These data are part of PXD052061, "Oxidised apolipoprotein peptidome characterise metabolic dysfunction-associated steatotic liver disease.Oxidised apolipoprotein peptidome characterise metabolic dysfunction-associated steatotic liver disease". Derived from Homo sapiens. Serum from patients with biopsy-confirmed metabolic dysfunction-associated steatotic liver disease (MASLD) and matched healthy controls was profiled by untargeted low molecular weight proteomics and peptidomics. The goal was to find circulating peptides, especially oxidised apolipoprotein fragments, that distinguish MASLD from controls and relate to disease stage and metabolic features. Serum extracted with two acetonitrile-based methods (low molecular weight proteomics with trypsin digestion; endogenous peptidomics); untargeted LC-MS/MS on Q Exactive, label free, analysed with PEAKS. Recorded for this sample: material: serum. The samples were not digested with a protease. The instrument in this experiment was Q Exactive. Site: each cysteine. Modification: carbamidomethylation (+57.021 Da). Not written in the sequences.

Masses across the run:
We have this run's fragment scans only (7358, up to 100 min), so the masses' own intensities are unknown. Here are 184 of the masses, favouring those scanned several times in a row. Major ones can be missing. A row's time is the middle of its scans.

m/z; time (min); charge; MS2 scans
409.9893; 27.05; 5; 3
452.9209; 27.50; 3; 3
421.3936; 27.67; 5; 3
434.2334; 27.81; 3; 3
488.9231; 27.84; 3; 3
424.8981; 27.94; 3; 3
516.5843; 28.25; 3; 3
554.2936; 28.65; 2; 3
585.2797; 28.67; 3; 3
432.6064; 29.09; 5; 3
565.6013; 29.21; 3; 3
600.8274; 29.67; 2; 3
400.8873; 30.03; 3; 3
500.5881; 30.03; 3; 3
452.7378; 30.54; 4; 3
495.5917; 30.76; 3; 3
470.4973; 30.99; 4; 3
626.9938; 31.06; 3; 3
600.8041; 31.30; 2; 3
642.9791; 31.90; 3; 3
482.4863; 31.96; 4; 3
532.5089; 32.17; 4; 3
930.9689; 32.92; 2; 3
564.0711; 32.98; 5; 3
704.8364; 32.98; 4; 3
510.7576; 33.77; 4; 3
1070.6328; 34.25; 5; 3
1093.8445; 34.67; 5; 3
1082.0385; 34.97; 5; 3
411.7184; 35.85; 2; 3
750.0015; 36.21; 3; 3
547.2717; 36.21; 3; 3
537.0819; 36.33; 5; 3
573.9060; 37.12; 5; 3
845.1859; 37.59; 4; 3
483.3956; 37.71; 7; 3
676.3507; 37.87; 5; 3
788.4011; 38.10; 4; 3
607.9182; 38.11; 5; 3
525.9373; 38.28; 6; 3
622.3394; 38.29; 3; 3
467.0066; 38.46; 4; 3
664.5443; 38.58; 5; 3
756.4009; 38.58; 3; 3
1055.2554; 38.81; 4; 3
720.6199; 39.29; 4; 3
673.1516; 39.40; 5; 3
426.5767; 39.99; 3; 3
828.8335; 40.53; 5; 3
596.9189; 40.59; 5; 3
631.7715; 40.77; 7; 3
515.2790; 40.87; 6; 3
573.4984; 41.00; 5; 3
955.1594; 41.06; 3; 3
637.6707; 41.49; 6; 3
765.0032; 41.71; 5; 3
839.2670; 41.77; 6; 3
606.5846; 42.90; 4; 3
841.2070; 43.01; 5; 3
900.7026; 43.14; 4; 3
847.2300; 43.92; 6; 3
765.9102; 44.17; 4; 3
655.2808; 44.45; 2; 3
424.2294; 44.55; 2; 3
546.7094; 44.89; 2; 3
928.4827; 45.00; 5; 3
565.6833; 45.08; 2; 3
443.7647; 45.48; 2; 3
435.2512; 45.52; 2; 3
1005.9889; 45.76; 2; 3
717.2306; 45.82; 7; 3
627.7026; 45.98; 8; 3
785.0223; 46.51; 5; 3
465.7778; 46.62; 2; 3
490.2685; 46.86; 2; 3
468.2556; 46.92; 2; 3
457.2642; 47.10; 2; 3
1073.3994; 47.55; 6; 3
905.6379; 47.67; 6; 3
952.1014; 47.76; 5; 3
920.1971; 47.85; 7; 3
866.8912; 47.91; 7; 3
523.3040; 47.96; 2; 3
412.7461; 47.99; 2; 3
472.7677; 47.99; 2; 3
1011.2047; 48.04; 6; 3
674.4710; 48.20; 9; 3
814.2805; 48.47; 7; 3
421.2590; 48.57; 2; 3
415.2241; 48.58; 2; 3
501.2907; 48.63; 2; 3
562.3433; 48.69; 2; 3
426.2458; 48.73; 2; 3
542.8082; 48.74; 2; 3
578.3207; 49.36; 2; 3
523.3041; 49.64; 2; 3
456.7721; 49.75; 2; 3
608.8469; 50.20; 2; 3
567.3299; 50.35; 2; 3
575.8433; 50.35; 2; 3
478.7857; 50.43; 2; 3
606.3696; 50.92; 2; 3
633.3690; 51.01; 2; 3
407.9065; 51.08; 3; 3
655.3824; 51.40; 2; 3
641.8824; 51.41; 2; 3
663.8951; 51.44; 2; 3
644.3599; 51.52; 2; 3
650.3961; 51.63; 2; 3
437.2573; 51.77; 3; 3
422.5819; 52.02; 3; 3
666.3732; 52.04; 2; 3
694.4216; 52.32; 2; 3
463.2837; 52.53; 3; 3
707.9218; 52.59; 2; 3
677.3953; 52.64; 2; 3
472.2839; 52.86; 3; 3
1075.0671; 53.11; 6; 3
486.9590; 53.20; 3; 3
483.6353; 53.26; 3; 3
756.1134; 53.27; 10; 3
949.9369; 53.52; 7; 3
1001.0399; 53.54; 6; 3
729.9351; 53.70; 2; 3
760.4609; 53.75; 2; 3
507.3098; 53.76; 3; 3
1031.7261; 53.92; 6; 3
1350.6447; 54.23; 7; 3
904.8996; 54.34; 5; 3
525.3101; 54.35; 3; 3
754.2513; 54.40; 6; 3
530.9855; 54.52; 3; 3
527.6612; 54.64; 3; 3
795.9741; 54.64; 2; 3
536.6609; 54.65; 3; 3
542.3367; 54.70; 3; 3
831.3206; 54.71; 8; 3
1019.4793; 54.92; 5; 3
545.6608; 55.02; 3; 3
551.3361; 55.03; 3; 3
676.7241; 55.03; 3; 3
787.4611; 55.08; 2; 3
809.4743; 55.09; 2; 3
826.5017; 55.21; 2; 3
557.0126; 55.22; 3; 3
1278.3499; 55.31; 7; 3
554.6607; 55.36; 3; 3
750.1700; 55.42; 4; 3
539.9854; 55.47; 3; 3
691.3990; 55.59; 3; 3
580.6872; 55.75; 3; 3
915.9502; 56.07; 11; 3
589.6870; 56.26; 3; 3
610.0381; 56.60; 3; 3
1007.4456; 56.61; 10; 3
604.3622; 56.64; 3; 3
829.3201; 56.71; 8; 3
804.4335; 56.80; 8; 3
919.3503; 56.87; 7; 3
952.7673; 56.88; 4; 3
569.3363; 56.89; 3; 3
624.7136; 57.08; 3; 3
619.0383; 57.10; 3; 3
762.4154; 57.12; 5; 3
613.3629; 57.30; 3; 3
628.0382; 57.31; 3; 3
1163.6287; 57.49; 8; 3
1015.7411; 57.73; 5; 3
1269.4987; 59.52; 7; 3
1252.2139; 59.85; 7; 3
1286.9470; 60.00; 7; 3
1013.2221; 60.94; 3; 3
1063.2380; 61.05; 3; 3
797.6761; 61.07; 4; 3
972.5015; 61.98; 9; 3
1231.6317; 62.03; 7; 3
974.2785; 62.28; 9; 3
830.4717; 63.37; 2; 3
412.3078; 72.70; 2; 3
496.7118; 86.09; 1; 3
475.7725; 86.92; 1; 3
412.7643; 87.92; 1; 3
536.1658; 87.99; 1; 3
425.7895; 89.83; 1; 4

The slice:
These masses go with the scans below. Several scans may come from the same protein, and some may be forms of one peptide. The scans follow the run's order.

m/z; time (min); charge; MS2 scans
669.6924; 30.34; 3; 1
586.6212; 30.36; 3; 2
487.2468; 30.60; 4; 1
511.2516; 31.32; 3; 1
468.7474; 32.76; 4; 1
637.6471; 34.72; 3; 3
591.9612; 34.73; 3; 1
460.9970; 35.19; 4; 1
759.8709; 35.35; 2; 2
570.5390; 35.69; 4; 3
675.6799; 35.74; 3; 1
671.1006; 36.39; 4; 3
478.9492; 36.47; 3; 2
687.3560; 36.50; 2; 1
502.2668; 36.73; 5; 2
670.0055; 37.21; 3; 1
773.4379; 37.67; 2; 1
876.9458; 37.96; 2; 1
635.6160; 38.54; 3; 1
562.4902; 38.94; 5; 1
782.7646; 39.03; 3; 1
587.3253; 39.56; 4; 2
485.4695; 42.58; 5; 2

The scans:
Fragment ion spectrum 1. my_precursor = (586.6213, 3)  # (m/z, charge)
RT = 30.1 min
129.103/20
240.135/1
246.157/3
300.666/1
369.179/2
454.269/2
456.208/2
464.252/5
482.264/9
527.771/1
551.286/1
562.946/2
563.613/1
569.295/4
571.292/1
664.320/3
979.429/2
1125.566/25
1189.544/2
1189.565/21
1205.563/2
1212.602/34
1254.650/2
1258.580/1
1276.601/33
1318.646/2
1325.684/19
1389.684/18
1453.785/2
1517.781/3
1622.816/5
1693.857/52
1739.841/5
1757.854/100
Fragment assignments:
246.16	y2
369.18	b3
454.27	a4
464.25	b4-H2O
482.26	b4
551.29	b5-H2O
569.30	b5
664.32	y5
979.43	y8
1125.57	y10-CH4SO
1189.57	y10
1212.60	y11-CH4SO
1258.58	y11-H2O
1276.60	y11
1325.68	y12-CH4SO
1389.68	y12
1453.79	y13-CH4SO
1517.78	y13
1757.85	precursor
Hits: {"[Gln->pyro-Glu]-QEKLSPLGEEM[Oxidation]RDRA": "high, 99%"}
Protein: Apolipoprotein A-I (APOA1, P02647)

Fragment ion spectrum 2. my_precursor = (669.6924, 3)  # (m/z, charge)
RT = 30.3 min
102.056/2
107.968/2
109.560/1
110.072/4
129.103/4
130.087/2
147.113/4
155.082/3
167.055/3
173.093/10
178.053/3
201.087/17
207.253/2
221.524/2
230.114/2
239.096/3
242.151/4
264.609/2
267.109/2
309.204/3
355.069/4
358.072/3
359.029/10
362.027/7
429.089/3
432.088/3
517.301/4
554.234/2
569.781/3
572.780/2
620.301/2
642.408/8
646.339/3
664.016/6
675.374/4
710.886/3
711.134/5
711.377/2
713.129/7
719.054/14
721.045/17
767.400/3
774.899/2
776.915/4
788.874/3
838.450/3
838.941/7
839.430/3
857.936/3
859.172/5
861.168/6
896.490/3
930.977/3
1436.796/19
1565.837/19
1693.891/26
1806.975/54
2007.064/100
Fragment assignments:
102.06	immonium E
110.07	immonium H
129.10	y1-H2O
130.09	y1-NH3
147.11	y1
173.09	a2
201.09	b2
242.15	LQ internal
267.11	HE internal
517.30	y4
646.34	y5
664.02	precursor-NH3^3
774.90	y13-NH3^2
838.45	y14-H2O^2
838.94	y14-NH3^2
857.94	b15-NH3^2
896.49	y7
930.98	b16^2
1436.80	y12
1565.84	y13
1693.89	y14
1806.98	y15
2007.06	precursor
Hits: {"AELQEGARQKLHELQEK": "high, 99%"}
Protein: Apolipoprotein A-I (APOA1, P02647)

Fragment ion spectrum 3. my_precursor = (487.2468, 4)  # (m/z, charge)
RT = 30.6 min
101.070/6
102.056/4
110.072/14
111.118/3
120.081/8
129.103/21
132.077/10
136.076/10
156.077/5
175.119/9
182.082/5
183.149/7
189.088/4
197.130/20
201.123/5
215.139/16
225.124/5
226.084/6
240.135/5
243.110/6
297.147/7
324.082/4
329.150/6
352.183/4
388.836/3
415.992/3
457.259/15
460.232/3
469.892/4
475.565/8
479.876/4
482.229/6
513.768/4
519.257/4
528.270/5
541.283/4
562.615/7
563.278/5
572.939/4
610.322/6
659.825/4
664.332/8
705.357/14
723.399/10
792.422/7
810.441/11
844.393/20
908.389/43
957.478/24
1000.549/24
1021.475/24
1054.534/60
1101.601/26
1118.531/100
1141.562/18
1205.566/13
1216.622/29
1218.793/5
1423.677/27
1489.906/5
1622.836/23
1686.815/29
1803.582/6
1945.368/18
Fragment assignments:
101.07	immonium Q
102.06	a1
175.12	y1
215.14	a2
225.12	b2-H2O
297.15	y4^2
482.23	b4-H2O
610.32	b5-H2O
659.83	y11^2
723.40	b6-H2O
810.44	b7-H2O
844.39	y7-CH4SO
908.39	y7
957.48	y8-CH4SO
1021.48	y8
1054.53	y9-CH4SO
1118.53	y9
1141.56	y10-CH4SO
1205.57	y10
1686.82	y14-NH3
Hits: {"ELQEKLSPLGEEM[Oxidation]RDR": "fairly high, 90%"}
Protein: Apolipoprotein A-I (APOA1, P02647)

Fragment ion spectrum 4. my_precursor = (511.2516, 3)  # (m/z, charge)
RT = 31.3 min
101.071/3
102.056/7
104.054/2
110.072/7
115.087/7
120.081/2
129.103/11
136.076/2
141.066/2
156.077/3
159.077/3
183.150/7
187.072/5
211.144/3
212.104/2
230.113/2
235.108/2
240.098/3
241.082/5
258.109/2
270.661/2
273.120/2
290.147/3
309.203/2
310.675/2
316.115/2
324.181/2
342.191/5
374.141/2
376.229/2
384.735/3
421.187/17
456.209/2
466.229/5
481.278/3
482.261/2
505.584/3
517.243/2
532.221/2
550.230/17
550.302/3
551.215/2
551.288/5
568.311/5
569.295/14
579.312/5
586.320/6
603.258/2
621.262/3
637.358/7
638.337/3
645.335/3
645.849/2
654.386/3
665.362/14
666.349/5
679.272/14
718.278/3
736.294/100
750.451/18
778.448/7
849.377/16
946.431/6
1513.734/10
Fragment assignments:
101.07	a1
102.06	immonium E
104.05	immonium M
159.08	GE-CO internal
183.15	PL-CO internal
187.07	GE internal
211.14	PL internal
230.11	a2
240.10	b2-H2O
241.08	b2-NH3
258.11	b2
273.12	y2-NH3
290.15	y2
316.12	GEE internal
342.19	b6^2
421.19	y3
481.28	b4-H2O
482.26	b4-NH3
532.22	y4-H2O
550.23	y4
568.31	b5-H2O
569.30	b5-NH3
586.32	b5
665.36	b6-H2O
666.35	b6-NH3
679.27	y5
718.28	y6-H2O
736.29	y6
778.45	b7-H2O
849.38	y7
946.43	y8
Hits: {"QEKLSPLGEEMRD": "high, 99%"}
Protein: Apolipoprotein A-I (APOA1, P02647)

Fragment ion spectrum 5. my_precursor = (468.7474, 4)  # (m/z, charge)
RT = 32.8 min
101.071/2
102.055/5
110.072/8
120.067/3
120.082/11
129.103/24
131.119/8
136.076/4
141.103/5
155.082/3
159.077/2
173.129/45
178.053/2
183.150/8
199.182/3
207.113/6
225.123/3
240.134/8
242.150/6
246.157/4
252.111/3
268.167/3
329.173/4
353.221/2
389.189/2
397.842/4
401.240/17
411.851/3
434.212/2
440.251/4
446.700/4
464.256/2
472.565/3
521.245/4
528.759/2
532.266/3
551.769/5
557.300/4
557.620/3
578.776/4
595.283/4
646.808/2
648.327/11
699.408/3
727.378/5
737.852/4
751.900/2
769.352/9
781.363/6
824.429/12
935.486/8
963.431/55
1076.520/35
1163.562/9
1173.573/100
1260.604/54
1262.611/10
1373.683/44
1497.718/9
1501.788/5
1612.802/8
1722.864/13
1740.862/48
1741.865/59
Fragment assignments:
101.07	immonium Q
102.06	immonium E
225.12	b2-NH3
242.15	b2
246.16	y2
268.17	PLG internal
389.19	y6^2
578.78	y10-NH3^2
648.33	y5
699.41	b6
963.43	y8
1076.52	y9
1173.57	y10
1260.60	y11
1373.68	y12
1501.79	y13
1740.86	y15-H2O
1741.87	y15-NH3
Hits: {"LQEKLSPLGEEMRDRA": "high, 99%"}
Protein: Apolipoprotein A-I (APOA1, P02647)

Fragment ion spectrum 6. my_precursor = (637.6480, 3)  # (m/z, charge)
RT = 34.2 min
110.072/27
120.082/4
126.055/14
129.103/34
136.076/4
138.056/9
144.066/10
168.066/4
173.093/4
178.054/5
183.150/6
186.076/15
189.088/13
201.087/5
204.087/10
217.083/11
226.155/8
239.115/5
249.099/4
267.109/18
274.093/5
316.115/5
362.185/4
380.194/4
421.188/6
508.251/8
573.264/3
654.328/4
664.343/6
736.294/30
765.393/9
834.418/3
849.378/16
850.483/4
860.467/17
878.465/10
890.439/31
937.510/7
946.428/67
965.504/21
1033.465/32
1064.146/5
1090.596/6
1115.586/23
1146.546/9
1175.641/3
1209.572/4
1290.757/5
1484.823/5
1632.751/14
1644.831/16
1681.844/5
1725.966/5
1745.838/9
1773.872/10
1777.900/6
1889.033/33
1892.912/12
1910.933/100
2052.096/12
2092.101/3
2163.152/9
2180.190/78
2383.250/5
Relative to scan 4, the neutral mass is about 379.19 Da heavier. Shared peaks include scan 4's y3, y6, y7 and y8. Shifted by that mass: scan 4's b5 to 965.50 (b8 here).
Fragment assignments:
110.07	immonium H
239.12	a2
249.10	b2-H2O
267.11	b2
316.12	GEE internal
362.19	b3-H2O
380.19	b3
421.19	y3
508.25	b4
736.29	y6
765.39	b6
849.38	y7
850.48	a7
860.47	b7-H2O
878.47	b7
937.51	a8
946.43	y8
965.50	b8
1033.47	y9
1146.55	y10
1175.64	b10
1644.83	y14
1773.87	y15
1777.90	b15
1910.93	precursor
Hits: {"HELQEKLSPLGEEMRD": "high, 99%"}
Protein: Apolipoprotein A-I (APOA1, P02647)

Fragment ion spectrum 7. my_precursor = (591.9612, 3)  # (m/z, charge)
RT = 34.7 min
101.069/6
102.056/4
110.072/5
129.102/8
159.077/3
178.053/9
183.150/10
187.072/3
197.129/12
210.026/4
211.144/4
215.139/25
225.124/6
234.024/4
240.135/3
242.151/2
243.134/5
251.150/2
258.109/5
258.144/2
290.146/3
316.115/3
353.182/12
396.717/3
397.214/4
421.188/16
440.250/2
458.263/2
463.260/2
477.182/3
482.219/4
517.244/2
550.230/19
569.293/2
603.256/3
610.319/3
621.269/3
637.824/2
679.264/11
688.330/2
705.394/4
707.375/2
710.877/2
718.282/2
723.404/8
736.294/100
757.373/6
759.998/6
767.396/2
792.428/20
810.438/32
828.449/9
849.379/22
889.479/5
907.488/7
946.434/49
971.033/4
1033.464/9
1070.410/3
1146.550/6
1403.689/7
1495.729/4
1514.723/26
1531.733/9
Compared with scan 6, this peptide measures about 137.06 Da lighter. The peaks in common include that scan's y3, y6, y7, y8, y9 and y10. Shifted by that mass: that scan's b3 to 243.13 (b2 here), b8 to 828.45 (b7 here).
Fragment assignments:
102.06	a1
159.08	GE-CO internal
183.15	PL-CO internal
187.07	GE internal
211.14	PL internal
215.14	a2
225.12	b2-H2O
240.14	EK-H2O internal
242.15	LQ internal
243.13	b2
258.11	QE internal
258.14	EK internal
290.15	y2
316.12	GEE internal
353.18	b3-H2O
421.19	y3
458.26	EKLS internal
463.26	b8^2
482.22	b4-H2O
550.23	y4
610.32	b5-H2O
637.82	y11^2
718.28	y6-H2O
723.40	b6-H2O
736.29	y6
757.37	y13-H2O^2
810.44	b7-H2O
828.45	b7
849.38	y7
907.49	b8-H2O
946.43	y8
1033.46	y9
1146.55	y10
1403.69	y12
1514.72	y13-NH3
1531.73	y13
Hits: {"ELQEKLSPLGEEMRD": "high, 99%"}
Protein: Apolipoprotein A-I (APOA1, P02647)

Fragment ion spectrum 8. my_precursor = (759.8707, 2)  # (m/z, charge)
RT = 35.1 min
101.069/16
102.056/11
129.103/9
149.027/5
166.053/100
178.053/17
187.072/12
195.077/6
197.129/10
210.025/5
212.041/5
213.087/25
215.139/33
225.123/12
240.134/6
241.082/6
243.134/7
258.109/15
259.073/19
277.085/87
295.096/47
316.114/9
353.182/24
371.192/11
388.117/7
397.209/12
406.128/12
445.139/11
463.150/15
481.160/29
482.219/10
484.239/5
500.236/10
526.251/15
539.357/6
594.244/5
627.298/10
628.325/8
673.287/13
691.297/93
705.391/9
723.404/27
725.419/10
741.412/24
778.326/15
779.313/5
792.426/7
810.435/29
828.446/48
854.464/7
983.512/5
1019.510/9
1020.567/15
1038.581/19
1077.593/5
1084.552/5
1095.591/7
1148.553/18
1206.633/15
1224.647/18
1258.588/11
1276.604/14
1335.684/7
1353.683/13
Against scan 3, this peptide measures about 427.23 Da lighter. Shifted by that mass: scan 3's y7 to 481.16 (y4 here), y8 to 594.24 (y5 here), y9 to 691.30 (y6 here), y10 to 778.33 (y7 here).
Fragment assignments:
101.07	immonium Q
102.06	a1
166.05	y1
187.07	GE internal
215.14	a2
225.12	b2-H2O
243.13	b2
258.11	QE internal
277.09	y2-H2O
295.10	y2
316.11	GEE internal
353.18	b3-H2O
371.19	b3
397.21	PLGE internal
406.13	y3-H2O
463.15	y4-H2O
481.16	y4
482.22	b4-H2O
500.24	b4
526.25	PLGEE internal
594.24	y5
627.30	y6-CH4SO
628.33	b5
673.29	y6-H2O
691.30	y6
723.40	b6-H2O
741.41	b6
778.33	y7
810.44	b7-H2O
828.45	b7
1019.51	y9
1020.57	b9-H2O
1038.58	b9
1077.59	b10-H2O
1084.55	y10-CH4SO
1148.55	y10
1206.63	b11-H2O
1224.65	b11
1258.59	y11-H2O
1276.60	y11
1335.68	b12-H2O
1353.68	b12
Hits: {"ELQEKLSPLGEEM[Oxidation]": "high, 99%"}
Protein: Apolipoprotein A-I (APOA1, P02647)

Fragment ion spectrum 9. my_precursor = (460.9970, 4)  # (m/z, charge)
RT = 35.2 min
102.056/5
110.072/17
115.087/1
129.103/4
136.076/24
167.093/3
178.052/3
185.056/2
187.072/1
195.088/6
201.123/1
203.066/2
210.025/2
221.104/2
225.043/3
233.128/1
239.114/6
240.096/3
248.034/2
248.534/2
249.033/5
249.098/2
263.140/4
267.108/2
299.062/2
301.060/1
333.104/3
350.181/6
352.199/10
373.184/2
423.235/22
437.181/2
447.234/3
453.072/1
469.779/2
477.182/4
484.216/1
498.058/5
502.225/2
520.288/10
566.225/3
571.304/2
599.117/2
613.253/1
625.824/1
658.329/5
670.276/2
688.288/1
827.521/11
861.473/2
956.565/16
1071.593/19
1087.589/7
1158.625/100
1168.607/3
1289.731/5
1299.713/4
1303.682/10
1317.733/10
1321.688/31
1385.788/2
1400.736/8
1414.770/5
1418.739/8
Fragment assignments:
102.06	immonium E
110.07	immonium H
136.08	immonium Y
185.06	SD-H2O internal
203.07	SD internal
221.10	b2-H2O
239.11	b2
352.20	b3
423.24	b4
469.78	y8-H2O^2
520.29	b5
571.30	y10-NH3^2
827.52	y7
956.57	y8
1071.59	y9
1158.63	y10
1303.68	y11-H2O
1321.69	y11
1400.74	y12-H2O
1418.74	y12
Hits: {"THLAPYSDELRQRLAA": "high, 99%"}
Protein: Apolipoprotein A-I (APOA1, P02647)

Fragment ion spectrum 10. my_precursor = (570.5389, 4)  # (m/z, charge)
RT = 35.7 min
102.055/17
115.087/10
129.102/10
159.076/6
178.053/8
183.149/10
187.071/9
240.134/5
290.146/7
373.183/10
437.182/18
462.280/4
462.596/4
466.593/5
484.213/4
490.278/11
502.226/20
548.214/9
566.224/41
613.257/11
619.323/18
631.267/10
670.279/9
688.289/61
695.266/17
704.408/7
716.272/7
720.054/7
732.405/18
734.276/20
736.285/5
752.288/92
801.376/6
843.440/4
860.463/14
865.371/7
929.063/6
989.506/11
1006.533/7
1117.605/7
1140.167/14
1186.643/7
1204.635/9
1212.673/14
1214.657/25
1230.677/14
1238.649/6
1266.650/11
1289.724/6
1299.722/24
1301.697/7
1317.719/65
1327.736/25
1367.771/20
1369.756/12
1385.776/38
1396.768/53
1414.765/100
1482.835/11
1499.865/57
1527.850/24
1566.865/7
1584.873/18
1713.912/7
Fragment assignments:
102.06	immonium E
159.08	GE-CO internal
187.07	GE internal
240.13	b2
290.15	y2
373.18	y3-CH4SO
437.18	y3
462.28	a4
490.28	b4
502.23	y4-CH4SO
548.21	y4-H2O
566.22	y4
619.32	b5
631.27	y5-CH4SO
688.29	y6-CH4SO
695.27	y5
704.41	a6
732.41	b6
734.28	y6-H2O
752.29	y6
801.38	y7-CH4SO
843.44	b7-NH3
860.46	b7
865.37	y7
989.51	b8
1117.61	b9
1212.67	b10-H2O
1230.68	b10
1289.72	a11
1317.72	b11
1396.77	b12-H2O
1414.77	b12
1499.87	a13
1527.85	b13
1566.87	b14-H2O
1584.87	b14
1713.91	b15
Hits: {"[Gln->pyro-Glu]-QKLHELQEKLSPLGEEM[Oxidation]RD": "high, 99%"}
Protein: Apolipoprotein A-I (APOA1, P02647)

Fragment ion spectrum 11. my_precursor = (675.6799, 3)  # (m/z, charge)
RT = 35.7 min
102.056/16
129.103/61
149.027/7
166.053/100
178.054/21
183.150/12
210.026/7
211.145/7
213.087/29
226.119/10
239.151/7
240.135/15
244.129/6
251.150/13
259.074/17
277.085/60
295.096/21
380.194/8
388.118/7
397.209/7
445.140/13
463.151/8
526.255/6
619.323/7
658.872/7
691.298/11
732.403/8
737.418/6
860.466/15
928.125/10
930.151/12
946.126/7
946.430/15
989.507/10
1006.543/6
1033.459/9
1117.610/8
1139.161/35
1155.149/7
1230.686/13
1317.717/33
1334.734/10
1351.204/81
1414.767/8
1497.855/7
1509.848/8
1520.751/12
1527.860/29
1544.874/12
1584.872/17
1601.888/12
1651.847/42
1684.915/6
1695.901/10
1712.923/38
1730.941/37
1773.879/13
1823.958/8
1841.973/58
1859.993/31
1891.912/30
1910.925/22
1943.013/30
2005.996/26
Against scan 8, this peptide measures about 506.29 Da heavier. Shared peaks include scan 8's y1, y2 and y6. Shifted by that mass: scan 8's b4 to 1006.54 (b8 here), b7 to 1334.73 (b11 here), b9 to 1544.87 (b13 here), b11 to 1730.94 (b15 here), b12 to 1859.99 (b16 here).
Fragment assignments:
102.06	immonium E
166.05	y1
183.15	PL-CO internal
211.15	PL internal
239.15	b2-H2O
240.14	b2-NH3
251.15	LH internal
277.09	y2-H2O
295.10	y2
380.19	LHE internal
397.21	PLGE internal
463.15	y4-H2O
526.26	PLGEE internal
619.32	b5-NH3
658.87	b11-H2O^2
691.30	y6
732.40	b6-NH3
860.47	b7-NH3
989.51	b8-NH3
1006.54	b8
1117.61	b9-NH3
1230.69	b10-NH3
1317.72	b11-NH3
1334.73	b11
1414.77	b12-NH3
1527.86	b13-NH3
1544.87	b13
1584.87	b14-NH3
1601.89	b14
1712.92	b15-H2O
1730.94	b15
1841.97	b16-H2O
1859.99	b16
Hits: {"QKLHELQEKLSPLGEEM[Oxidation]": "fairly high, 90%"}
Protein: Apolipoprotein A-I (APOA1, P02647)

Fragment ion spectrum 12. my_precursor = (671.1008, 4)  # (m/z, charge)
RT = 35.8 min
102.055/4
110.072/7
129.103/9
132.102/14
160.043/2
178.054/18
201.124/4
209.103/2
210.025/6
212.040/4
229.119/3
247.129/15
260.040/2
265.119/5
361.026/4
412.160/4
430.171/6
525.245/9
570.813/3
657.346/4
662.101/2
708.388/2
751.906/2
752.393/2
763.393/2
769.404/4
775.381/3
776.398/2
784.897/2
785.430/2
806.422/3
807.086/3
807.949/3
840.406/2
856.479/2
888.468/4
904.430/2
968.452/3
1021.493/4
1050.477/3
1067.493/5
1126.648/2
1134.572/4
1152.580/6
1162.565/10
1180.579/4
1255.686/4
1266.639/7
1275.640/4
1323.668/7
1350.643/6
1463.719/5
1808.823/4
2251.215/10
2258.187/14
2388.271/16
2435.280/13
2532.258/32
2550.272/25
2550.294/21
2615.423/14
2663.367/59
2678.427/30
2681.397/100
Fragment assignments:
102.06	a1
110.07	immonium H
132.10	y1
229.12	y2-H2O
247.13	y2
265.12	a2
412.16	b3-H2O
430.17	b3
525.25	b9-H2O^2
657.35	y6
769.40	b21^3
784.90	b14^2
785.43	y7
807.95	y15^2
840.41	b15-H2O^2
856.48	y8
1050.48	b9-NH3
1067.49	b9
1152.58	a10
1162.57	b10-H2O
1180.58	b10
1266.64	b23-H2O^2
1275.64	b23^2
1350.64	b12-H2O
1463.72	b13-H2O
2435.28	b22
2532.26	b23-H2O
2550.29	b23
2681.40	precursor
Hits: {"EYHAKATEHLSTLSEKAKPALEDL": "fairly high, 90%"}
Protein: Apolipoprotein A-I (APOA1, P02647)

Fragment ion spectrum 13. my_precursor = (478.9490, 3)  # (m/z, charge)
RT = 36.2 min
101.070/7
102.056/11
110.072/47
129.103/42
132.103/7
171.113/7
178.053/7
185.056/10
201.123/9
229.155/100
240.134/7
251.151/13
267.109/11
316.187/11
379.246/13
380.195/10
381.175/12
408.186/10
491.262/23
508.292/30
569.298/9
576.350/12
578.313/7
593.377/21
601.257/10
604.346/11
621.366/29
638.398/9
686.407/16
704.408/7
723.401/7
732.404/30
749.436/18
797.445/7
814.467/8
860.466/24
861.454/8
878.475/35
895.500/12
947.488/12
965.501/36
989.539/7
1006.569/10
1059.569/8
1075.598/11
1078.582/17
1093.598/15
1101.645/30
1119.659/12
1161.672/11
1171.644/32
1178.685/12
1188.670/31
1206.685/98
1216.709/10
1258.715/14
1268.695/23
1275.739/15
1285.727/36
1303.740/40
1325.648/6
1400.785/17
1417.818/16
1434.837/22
Fragment assignments:
101.07	immonium Q
102.06	immonium E
110.07	immonium H
132.10	y1
201.12	LS internal
229.16	y2
251.15	LH internal
267.11	HE internal
316.19	y3
379.25	b3
380.20	LHE internal
491.26	b4-NH3
508.29	b4
593.38	a5
604.35	b5-NH3
621.37	b5
686.41	y6
732.40	b6-NH3
749.44	b6
797.45	y7-NH3
814.47	y7
860.47	b7-H2O
861.45	b7-NH3
878.48	b7
989.54	b8-NH3
1006.57	b8
1101.65	b9-H2O
1119.66	b9
1178.69	a10
1188.67	b10-H2O
1206.69	b10
1275.74	a11
1285.73	b11-H2O
1303.74	b11
1434.84	precursor
Hits: {"KLHELQEKLSPL": "high, 99%"}
Protein: Apolipoprotein A-I (APOA1, P02647)

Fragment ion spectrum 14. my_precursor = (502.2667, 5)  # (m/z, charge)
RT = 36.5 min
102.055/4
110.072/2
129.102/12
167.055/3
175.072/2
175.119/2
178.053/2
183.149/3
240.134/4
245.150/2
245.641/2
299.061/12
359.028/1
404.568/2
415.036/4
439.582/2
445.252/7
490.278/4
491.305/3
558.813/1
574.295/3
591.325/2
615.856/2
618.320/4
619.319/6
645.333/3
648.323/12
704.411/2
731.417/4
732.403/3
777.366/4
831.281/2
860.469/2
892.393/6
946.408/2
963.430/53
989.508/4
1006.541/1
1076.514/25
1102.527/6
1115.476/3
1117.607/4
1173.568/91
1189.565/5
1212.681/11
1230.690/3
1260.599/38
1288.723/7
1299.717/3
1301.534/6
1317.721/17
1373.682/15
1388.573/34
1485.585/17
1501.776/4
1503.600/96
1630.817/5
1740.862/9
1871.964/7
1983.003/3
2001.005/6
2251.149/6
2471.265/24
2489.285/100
Compared with scan 5, the neutral mass is about 635.34 Da heavier. Recurring here: scan 5's y5, y8, y9, y10, y11, y12 and y13.
Fragment assignments:
102.06	immonium E
110.07	immonium H
240.13	b2-NH3
245.15	b4-H2O^2
245.64	b4-NH3^2
490.28	b4-NH3
558.81	b9-H2O^2
619.32	b5-NH3
648.32	y5
731.42	b6-H2O
732.40	b6-NH3
777.37	y6
860.47	b7-NH3
946.41	y8-NH3
963.43	y8
989.51	b8-NH3
1076.51	y9
1117.61	b9-NH3
1173.57	y10
1230.69	b10-NH3
1260.60	y11
1317.72	b11-NH3
1373.68	y12
1501.78	y13
1630.82	y14
1740.86	y15-H2O
1871.96	y16
1983.00	y17-H2O
2001.01	y17
2251.15	y19
Hits: {"QKLHELQEKLSPLGEEMRDRA": "high, 99%"}
Protein: Apolipoprotein A-I (APOA1, P02647)

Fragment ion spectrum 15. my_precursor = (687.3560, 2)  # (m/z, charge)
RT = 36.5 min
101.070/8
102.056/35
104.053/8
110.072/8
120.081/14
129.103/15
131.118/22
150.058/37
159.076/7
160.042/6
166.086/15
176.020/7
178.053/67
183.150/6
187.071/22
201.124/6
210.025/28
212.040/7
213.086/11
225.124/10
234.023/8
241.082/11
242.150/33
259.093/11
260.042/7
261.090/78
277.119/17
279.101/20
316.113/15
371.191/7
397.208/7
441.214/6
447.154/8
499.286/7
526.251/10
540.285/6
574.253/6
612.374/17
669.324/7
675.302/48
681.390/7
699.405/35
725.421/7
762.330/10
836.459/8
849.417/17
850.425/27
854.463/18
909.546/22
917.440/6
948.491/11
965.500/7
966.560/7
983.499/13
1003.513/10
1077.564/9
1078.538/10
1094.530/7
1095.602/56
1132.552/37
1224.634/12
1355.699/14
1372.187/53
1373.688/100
Against scan 5, the neutral mass is about 498.26 Da lighter. Recurring here: scan 5's b2 and b6. Shifted by that mass: that scan's y10 to 675.30 (y6 here), y11 to 762.33 (y7 here), y13 to 1003.51 (y9 here).
Fragment assignments:
101.07	immonium Q
102.06	immonium E
104.05	immonium M
150.06	y1
225.12	b2-NH3
242.15	b2
261.09	y2-H2O
279.10	y2
316.11	GEE internal
371.19	b3
397.21	PLGE internal
447.15	y4-H2O
499.29	b4
526.25	PLGEE internal
612.37	b5
675.30	y6
681.39	b6-H2O
699.41	b6
762.33	y7
909.55	b8
966.56	b9
1003.51	y9
1095.60	b10
1132.55	y10
1224.63	b11
1373.69	precursor
Hits: {"LQEKLSPLGEEM": "high, 99%"}
Protein: Apolipoprotein A-I (APOA1, P02647)

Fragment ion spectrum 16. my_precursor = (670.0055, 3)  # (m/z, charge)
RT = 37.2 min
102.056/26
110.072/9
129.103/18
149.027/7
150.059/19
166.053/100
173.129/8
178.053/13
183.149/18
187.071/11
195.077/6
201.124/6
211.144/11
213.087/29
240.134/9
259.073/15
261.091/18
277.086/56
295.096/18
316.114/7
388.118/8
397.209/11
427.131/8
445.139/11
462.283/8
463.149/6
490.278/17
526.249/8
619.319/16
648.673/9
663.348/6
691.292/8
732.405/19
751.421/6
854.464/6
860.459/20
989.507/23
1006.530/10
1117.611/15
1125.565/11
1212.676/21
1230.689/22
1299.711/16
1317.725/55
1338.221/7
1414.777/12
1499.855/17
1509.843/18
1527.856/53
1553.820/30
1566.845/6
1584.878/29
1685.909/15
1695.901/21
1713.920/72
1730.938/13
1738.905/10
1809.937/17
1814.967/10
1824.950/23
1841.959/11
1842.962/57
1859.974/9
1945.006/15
Against scan 11, the neutral mass is about 17.02 Da lighter. Recurring here: that scan's y1, y2 and y6. Shifted by that mass: scan 11's b8 to 989.51, b11 to 1317.73, b13 to 1527.86, b14 to 1584.88, b15 to 1713.92.
Fragment assignments:
102.06	immonium E
110.07	immonium H
166.05	y1
173.13	LS-CO internal
183.15	PL-CO internal
187.07	GE internal
201.12	LS internal
211.14	PL internal
240.13	b2
277.09	y2-H2O
295.10	y2
316.11	GEE internal
397.21	PLGE internal
462.28	a4
463.15	y4-H2O
490.28	b4
526.25	PLGEE internal
619.32	b5
648.67	precursor-CH4SO^3
691.29	y6
732.41	b6
860.46	b7
989.51	b8
1117.61	b9
1212.68	b10-H2O
1230.69	b10
1299.71	b11-H2O
1317.73	b11
1414.78	b12
1499.86	a13
1509.84	b13-H2O
1527.86	b13
1584.88	b14
1695.90	b15-H2O
1713.92	b15
1814.97	a16
1824.95	b16-H2O
1842.96	b16
Hits: {"[Gln->pyro-Glu]-QKLHELQEKLSPLGEEM[Oxidation]": "high, 99%"}
Protein: Apolipoprotein A-I (APOA1, P02647)

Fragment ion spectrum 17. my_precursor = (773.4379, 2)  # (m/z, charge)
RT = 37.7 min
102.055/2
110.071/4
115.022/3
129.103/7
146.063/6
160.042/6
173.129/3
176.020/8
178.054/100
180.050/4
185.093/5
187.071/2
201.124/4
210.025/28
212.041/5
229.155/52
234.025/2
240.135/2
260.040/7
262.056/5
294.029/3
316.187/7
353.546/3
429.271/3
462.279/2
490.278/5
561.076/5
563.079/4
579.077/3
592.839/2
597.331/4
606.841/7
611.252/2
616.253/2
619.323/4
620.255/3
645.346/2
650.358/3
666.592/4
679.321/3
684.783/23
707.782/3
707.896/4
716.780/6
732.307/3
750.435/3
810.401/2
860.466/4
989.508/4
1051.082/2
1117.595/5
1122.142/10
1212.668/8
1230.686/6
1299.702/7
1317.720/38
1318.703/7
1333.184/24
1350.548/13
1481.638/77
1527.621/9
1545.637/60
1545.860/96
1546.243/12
Compared with scan 13, this peptide measures about 111.04 Da heavier. The peaks in common include that scan's y2 and y3. Moved by the same mass: scan 13's b3 to 490.28 (b4 here), b4 to 619.32 (b5 here), b6 to 860.47 (b7 here), b7 to 989.51 (b8 here), b8 to 1117.60 (b9 here).
Fragment assignments:
102.06	immonium E
110.07	immonium H
229.16	y2
240.14	b2
316.19	y3
429.27	y4
490.28	b4
597.33	y10^2
606.84	b10-H2O^2
619.32	b5
650.36	b11-H2O^2
707.90	b12^2
860.47	b7
989.51	b8
1117.60	b9
1212.67	b10-H2O
1230.69	b10
1299.70	b11-H2O
1317.72	b11
1545.86	precursor
Hits: {"[Gln->pyro-Glu]-QKLHELQEKLSPL": "high, 99%"}
Protein: Apolipoprotein A-I (APOA1, P02647)

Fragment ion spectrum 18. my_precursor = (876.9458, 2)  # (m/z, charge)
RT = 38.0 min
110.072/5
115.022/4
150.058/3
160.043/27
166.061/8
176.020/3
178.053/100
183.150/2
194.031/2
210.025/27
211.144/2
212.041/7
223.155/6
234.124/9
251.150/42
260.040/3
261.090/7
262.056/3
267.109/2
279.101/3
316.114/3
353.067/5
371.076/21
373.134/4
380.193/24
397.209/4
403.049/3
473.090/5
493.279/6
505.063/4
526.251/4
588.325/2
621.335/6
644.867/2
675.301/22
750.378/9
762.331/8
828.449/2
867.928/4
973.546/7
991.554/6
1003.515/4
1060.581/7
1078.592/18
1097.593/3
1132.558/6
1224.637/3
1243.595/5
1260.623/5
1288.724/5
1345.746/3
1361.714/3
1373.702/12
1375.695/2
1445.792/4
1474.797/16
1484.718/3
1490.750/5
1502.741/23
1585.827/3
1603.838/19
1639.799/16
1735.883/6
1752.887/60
Against scan 15, this peptide measures about 379.18 Da heavier. Recurring here: scan 15's y1, y2, y6, y7, y9 and y10. Moved by the same mass: scan 15's b2 to 621.34 (b5 here), b3 to 750.38 (b6 here), b5 to 991.55 (b8 here), b6 to 1078.59 (b9 here), b8 to 1288.72 (b11 here).
Fragment assignments:
110.07	immonium H
150.06	y1
183.15	PL-CO internal
211.14	PL internal
223.16	a2
251.15	b2
261.09	y2-H2O
267.11	HE internal
279.10	y2
316.11	GEE internal
380.19	b3
397.21	PLGE internal
493.28	b4
526.25	PLGEE internal
588.33	b10^2
621.34	b5
644.87	b11^2
675.30	y6
750.38	b6
762.33	y7
973.55	b8-H2O
991.55	b8
1003.52	y9
1060.58	b9-H2O
1078.59	b9
1132.56	y10
1243.60	y11-NH3
1260.62	y11
1288.72	b11
1345.75	b12
1373.70	y12
1474.80	b13
1484.72	y13-H2O
1502.74	y13
1585.83	b14-H2O
1603.84	b14
1639.80	y14
1752.89	precursor
Hits: {"LHELQEKLSPLGEEM": "high, 99%"}
Protein: Apolipoprotein A-I (APOA1, P02647)

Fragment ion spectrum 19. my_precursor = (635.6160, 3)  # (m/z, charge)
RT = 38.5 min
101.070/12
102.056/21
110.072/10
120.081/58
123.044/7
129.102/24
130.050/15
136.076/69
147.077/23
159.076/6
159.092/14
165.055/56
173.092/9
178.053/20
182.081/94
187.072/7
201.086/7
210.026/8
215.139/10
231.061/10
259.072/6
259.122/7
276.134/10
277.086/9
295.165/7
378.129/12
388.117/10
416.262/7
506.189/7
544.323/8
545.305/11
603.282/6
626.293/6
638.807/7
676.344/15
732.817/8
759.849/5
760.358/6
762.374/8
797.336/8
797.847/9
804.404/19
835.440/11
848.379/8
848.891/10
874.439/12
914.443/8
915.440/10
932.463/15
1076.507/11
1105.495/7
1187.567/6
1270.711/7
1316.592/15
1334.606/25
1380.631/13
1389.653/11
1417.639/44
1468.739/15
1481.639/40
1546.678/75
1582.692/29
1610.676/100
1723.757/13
Fragment assignments:
101.07	immonium Q
102.06	immonium E
120.08	immonium F
136.08	immonium Y
159.09	immonium W
182.08	y1
231.06	b2
259.07	EM[Oxidation]-H2O internal
276.13	FQ internal
277.09	EM[Oxidation] internal
295.17	y2
378.13	b3
506.19	b4
603.28	b9^2
762.37	b6
797.34	b12-NH3^2
1076.51	b8
1316.59	b10-H2O
1334.61	b10
1417.64	b11-CH4SO
1481.64	b11
1546.68	b12-CH4SO
1582.69	a12
1610.68	b12
1723.76	b13
Hits: {"DDFQKKWQEEM[Oxidation]ELY": "high, 99%"}
Protein: Apolipoprotein A-I (APOA1, P02647)

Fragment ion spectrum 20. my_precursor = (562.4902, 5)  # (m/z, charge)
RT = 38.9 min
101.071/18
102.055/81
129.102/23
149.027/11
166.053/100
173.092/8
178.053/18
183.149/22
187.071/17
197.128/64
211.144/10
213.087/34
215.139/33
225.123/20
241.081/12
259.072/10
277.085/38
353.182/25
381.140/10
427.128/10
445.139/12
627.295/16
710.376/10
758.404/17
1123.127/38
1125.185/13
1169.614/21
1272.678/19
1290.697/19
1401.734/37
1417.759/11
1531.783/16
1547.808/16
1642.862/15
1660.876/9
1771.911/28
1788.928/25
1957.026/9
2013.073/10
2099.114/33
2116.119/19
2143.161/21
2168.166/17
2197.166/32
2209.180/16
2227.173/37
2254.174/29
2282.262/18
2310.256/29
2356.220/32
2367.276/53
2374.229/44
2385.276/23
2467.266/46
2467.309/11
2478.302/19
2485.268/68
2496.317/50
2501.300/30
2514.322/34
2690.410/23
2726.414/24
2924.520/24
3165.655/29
Compared with scan 11, this peptide measures about 783.40 Da heavier. Recurring here: scan 11's y1. Moved by the same mass: that scan's b14 to 2385.28 (b21 here), b15 to 2514.32 (b22 here).
Fragment assignments:
101.07	immonium Q
102.06	a1
166.05	y1
183.15	PL-CO internal
187.07	EG internal
211.14	PL internal
215.14	a2
225.12	b2-H2O
277.09	y2-H2O
353.18	b3-H2O
627.30	y6-CH4SO
710.38	b12^2
758.40	b13-NH3^2
1272.68	b11-H2O
1290.70	b11
1401.73	b12-H2O
1642.86	b14-H2O
1660.88	b14
1771.91	b15-H2O
2013.07	b17-H2O
2197.17	b19-H2O
2310.26	b20-H2O
2367.28	b21-H2O
2374.23	y21-CH4SO
2385.28	b21
2496.32	b22-H2O
2514.32	b22
Hits: {"ELQEGARQKLHELQEKLSPLGEEM[Oxidation]": "fairly high, 90%"}
Protein: Apolipoprotein A-I (APOA1, P02647)

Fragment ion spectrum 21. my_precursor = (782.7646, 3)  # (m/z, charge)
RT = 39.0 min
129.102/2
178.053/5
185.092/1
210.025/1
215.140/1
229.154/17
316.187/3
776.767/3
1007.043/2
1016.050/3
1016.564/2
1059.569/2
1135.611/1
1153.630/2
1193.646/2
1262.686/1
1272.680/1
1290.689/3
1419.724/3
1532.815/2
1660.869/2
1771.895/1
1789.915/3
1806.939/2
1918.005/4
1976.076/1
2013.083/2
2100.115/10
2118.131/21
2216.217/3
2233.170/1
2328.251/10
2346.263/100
Relative to scan 13, the neutral mass is about 911.45 Da heavier. Recurring here: that scan's y2 and y3. Shifted by that mass: that scan's b3 to 1290.69 (b11 here), b4 to 1419.72 (b12 here), b5 to 1532.82 (b13 here), b6 to 1660.87 (b14 here), b7 to 1789.92 (b15 here).
Fragment assignments:
185.09	SP internal
215.14	a2
229.15	y2
316.19	y3
776.77	precursor-H2O^3
1007.04	b17-H2O^2
1016.05	b17^2
1059.57	b18^2
1135.61	b10-H2O
1153.63	b10
1193.65	y10
1262.69	a11
1272.68	b11-H2O
1290.69	b11
1419.72	b12
1532.82	b13
1660.87	b14
1771.90	b15-H2O
1789.92	b15
1918.01	b16
1976.08	y17
2013.08	b17-H2O
2100.12	b18-H2O
2118.13	b18
2346.26	precursor
Hits: {"ELQEGARQKLHELQEKLSPL": "high, 99%"}
Protein: Apolipoprotein A-I (APOA1, P02647)

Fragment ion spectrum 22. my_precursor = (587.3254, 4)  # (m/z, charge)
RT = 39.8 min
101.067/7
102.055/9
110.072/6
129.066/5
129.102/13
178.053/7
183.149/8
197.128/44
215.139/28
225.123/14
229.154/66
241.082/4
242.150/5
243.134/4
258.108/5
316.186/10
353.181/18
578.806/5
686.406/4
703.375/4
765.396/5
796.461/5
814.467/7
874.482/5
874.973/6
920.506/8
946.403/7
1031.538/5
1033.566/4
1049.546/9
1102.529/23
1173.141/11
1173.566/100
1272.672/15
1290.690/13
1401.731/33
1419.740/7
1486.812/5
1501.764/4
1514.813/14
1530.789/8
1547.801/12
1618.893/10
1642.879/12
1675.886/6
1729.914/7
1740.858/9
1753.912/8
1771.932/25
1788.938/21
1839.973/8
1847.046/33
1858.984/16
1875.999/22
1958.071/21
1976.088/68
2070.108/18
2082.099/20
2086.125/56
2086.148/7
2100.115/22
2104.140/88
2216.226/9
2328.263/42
Same neutral mass as scan 21, in a different charge state. The peaks in common include scan 21's b11, b12, y2, y3 and y17.
Fragment assignments:
102.06	a1
110.07	immonium H
129.07	GA internal
215.14	a2
225.12	b2-H2O
229.15	y2
242.15	LQ internal
243.13	b2
258.11	QE internal
316.19	y3
353.18	b3-H2O
686.41	y6
796.46	y7-H2O
814.47	y7
1272.67	b11-H2O
1290.69	b11
1401.73	b12-H2O
1419.74	b12
1514.81	b13-H2O
1847.05	y16
1958.07	y17-H2O
1976.09	y17
2086.15	y18-H2O
2100.12	b18-H2O
2104.14	y18
Hits: {"ELQEGARQKLHELQEKLSPL": "fairly high, 90%"}
Protein: Apolipoprotein A-I (APOA1, P02647)

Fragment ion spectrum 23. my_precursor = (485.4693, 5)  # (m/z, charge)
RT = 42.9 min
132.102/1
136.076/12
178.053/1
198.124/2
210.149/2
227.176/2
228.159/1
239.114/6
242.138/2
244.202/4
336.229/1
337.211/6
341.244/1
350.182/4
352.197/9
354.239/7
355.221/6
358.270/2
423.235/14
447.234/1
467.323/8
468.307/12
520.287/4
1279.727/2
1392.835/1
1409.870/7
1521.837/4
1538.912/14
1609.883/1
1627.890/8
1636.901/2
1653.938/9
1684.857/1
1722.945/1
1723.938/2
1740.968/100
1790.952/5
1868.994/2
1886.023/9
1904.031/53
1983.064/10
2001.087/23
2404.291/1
Relative to scan 9, the neutral mass is about 582.35 Da heavier. Shared peaks include scan 9's b2, b3, b4 and b5. Moved by the same mass: scan 9's y7 to 1409.87 (y12 here), y8 to 1538.91 (y13 here), y9 to 1653.94 (y14 here), y10 to 1740.97 (y15 here), y11 to 1904.03 (y16 here).
Fragment assignments:
132.10	y1
136.08	immonium Y
239.11	b2
352.20	b3
423.24	b4
520.29	b5
1392.84	y12-NH3
1409.87	y12
1538.91	y13
1636.90	y14-NH3
1653.94	y14
1722.95	y15-H2O
1723.94	y15-NH3
1740.97	y15
1886.02	y16-H2O
1904.03	y16
1983.06	y17-H2O
2001.09	y17
Hits: {"THLAPYSDELRQRLAARLEAL": "fairly high, 90%"}
Protein: Apolipoprotein A-I (APOA1, P02647)

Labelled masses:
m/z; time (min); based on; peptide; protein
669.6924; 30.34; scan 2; AELQEGARQKLHELQEK; APOA1
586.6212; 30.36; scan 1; [Gln->pyro-Glu]-QEKLSPLGEEM[Oxidation]RDRA; APOA1
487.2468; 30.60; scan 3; ELQEKLSPLGEEM[Oxidation]RDR; APOA1
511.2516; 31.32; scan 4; QEKLSPLGEEMRD; APOA1
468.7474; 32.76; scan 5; LQEKLSPLGEEMRDRA; APOA1
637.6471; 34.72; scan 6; HELQEKLSPLGEEMRD; APOA1
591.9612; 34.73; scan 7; ELQEKLSPLGEEMRD; APOA1
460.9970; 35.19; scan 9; THLAPYSDELRQRLAA; APOA1
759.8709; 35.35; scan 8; ELQEKLSPLGEEM[Oxidation]; APOA1
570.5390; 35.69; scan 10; [Gln->pyro-Glu]-QKLHELQEKLSPLGEEM[Oxidation]RD; APOA1
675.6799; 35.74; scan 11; QKLHELQEKLSPLGEEM[Oxidation]; APOA1
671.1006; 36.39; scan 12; EYHAKATEHLSTLSEKAKPALEDL; APOA1
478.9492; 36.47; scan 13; KLHELQEKLSPL; APOA1
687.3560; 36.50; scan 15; LQEKLSPLGEEM; APOA1
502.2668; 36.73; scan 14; QKLHELQEKLSPLGEEMRDRA; APOA1
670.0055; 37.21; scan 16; [Gln->pyro-Glu]-QKLHELQEKLSPLGEEM[Oxidation]; APOA1
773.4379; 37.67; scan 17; [Gln->pyro-Glu]-QKLHELQEKLSPL; APOA1
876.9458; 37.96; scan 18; LHELQEKLSPLGEEM; APOA1
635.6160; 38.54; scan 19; DDFQKKWQEEM[Oxidation]ELY; APOA1
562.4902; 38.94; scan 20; ELQEGARQKLHELQEKLSPLGEEM[Oxidation]; APOA1
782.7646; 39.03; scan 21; ELQEGARQKLHELQEKLSPL; APOA1
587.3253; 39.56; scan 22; ELQEGARQKLHELQEKLSPL; APOA1
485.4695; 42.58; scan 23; THLAPYSDELRQRLAARLEAL; APOA1

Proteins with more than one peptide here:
- Scans 1, 2, 3, 4, 5, 6, 7, 8, 9, 10, 11, 12, 13, 14, 15, 16, 17, 18, 19, 20, 21, 22 and 23: 21 peptides of Apolipoprotein A-I (APOA1, P02647). These scans cover residues 126-139, 148-176, 185-205 and 215-238 of its 267 residues.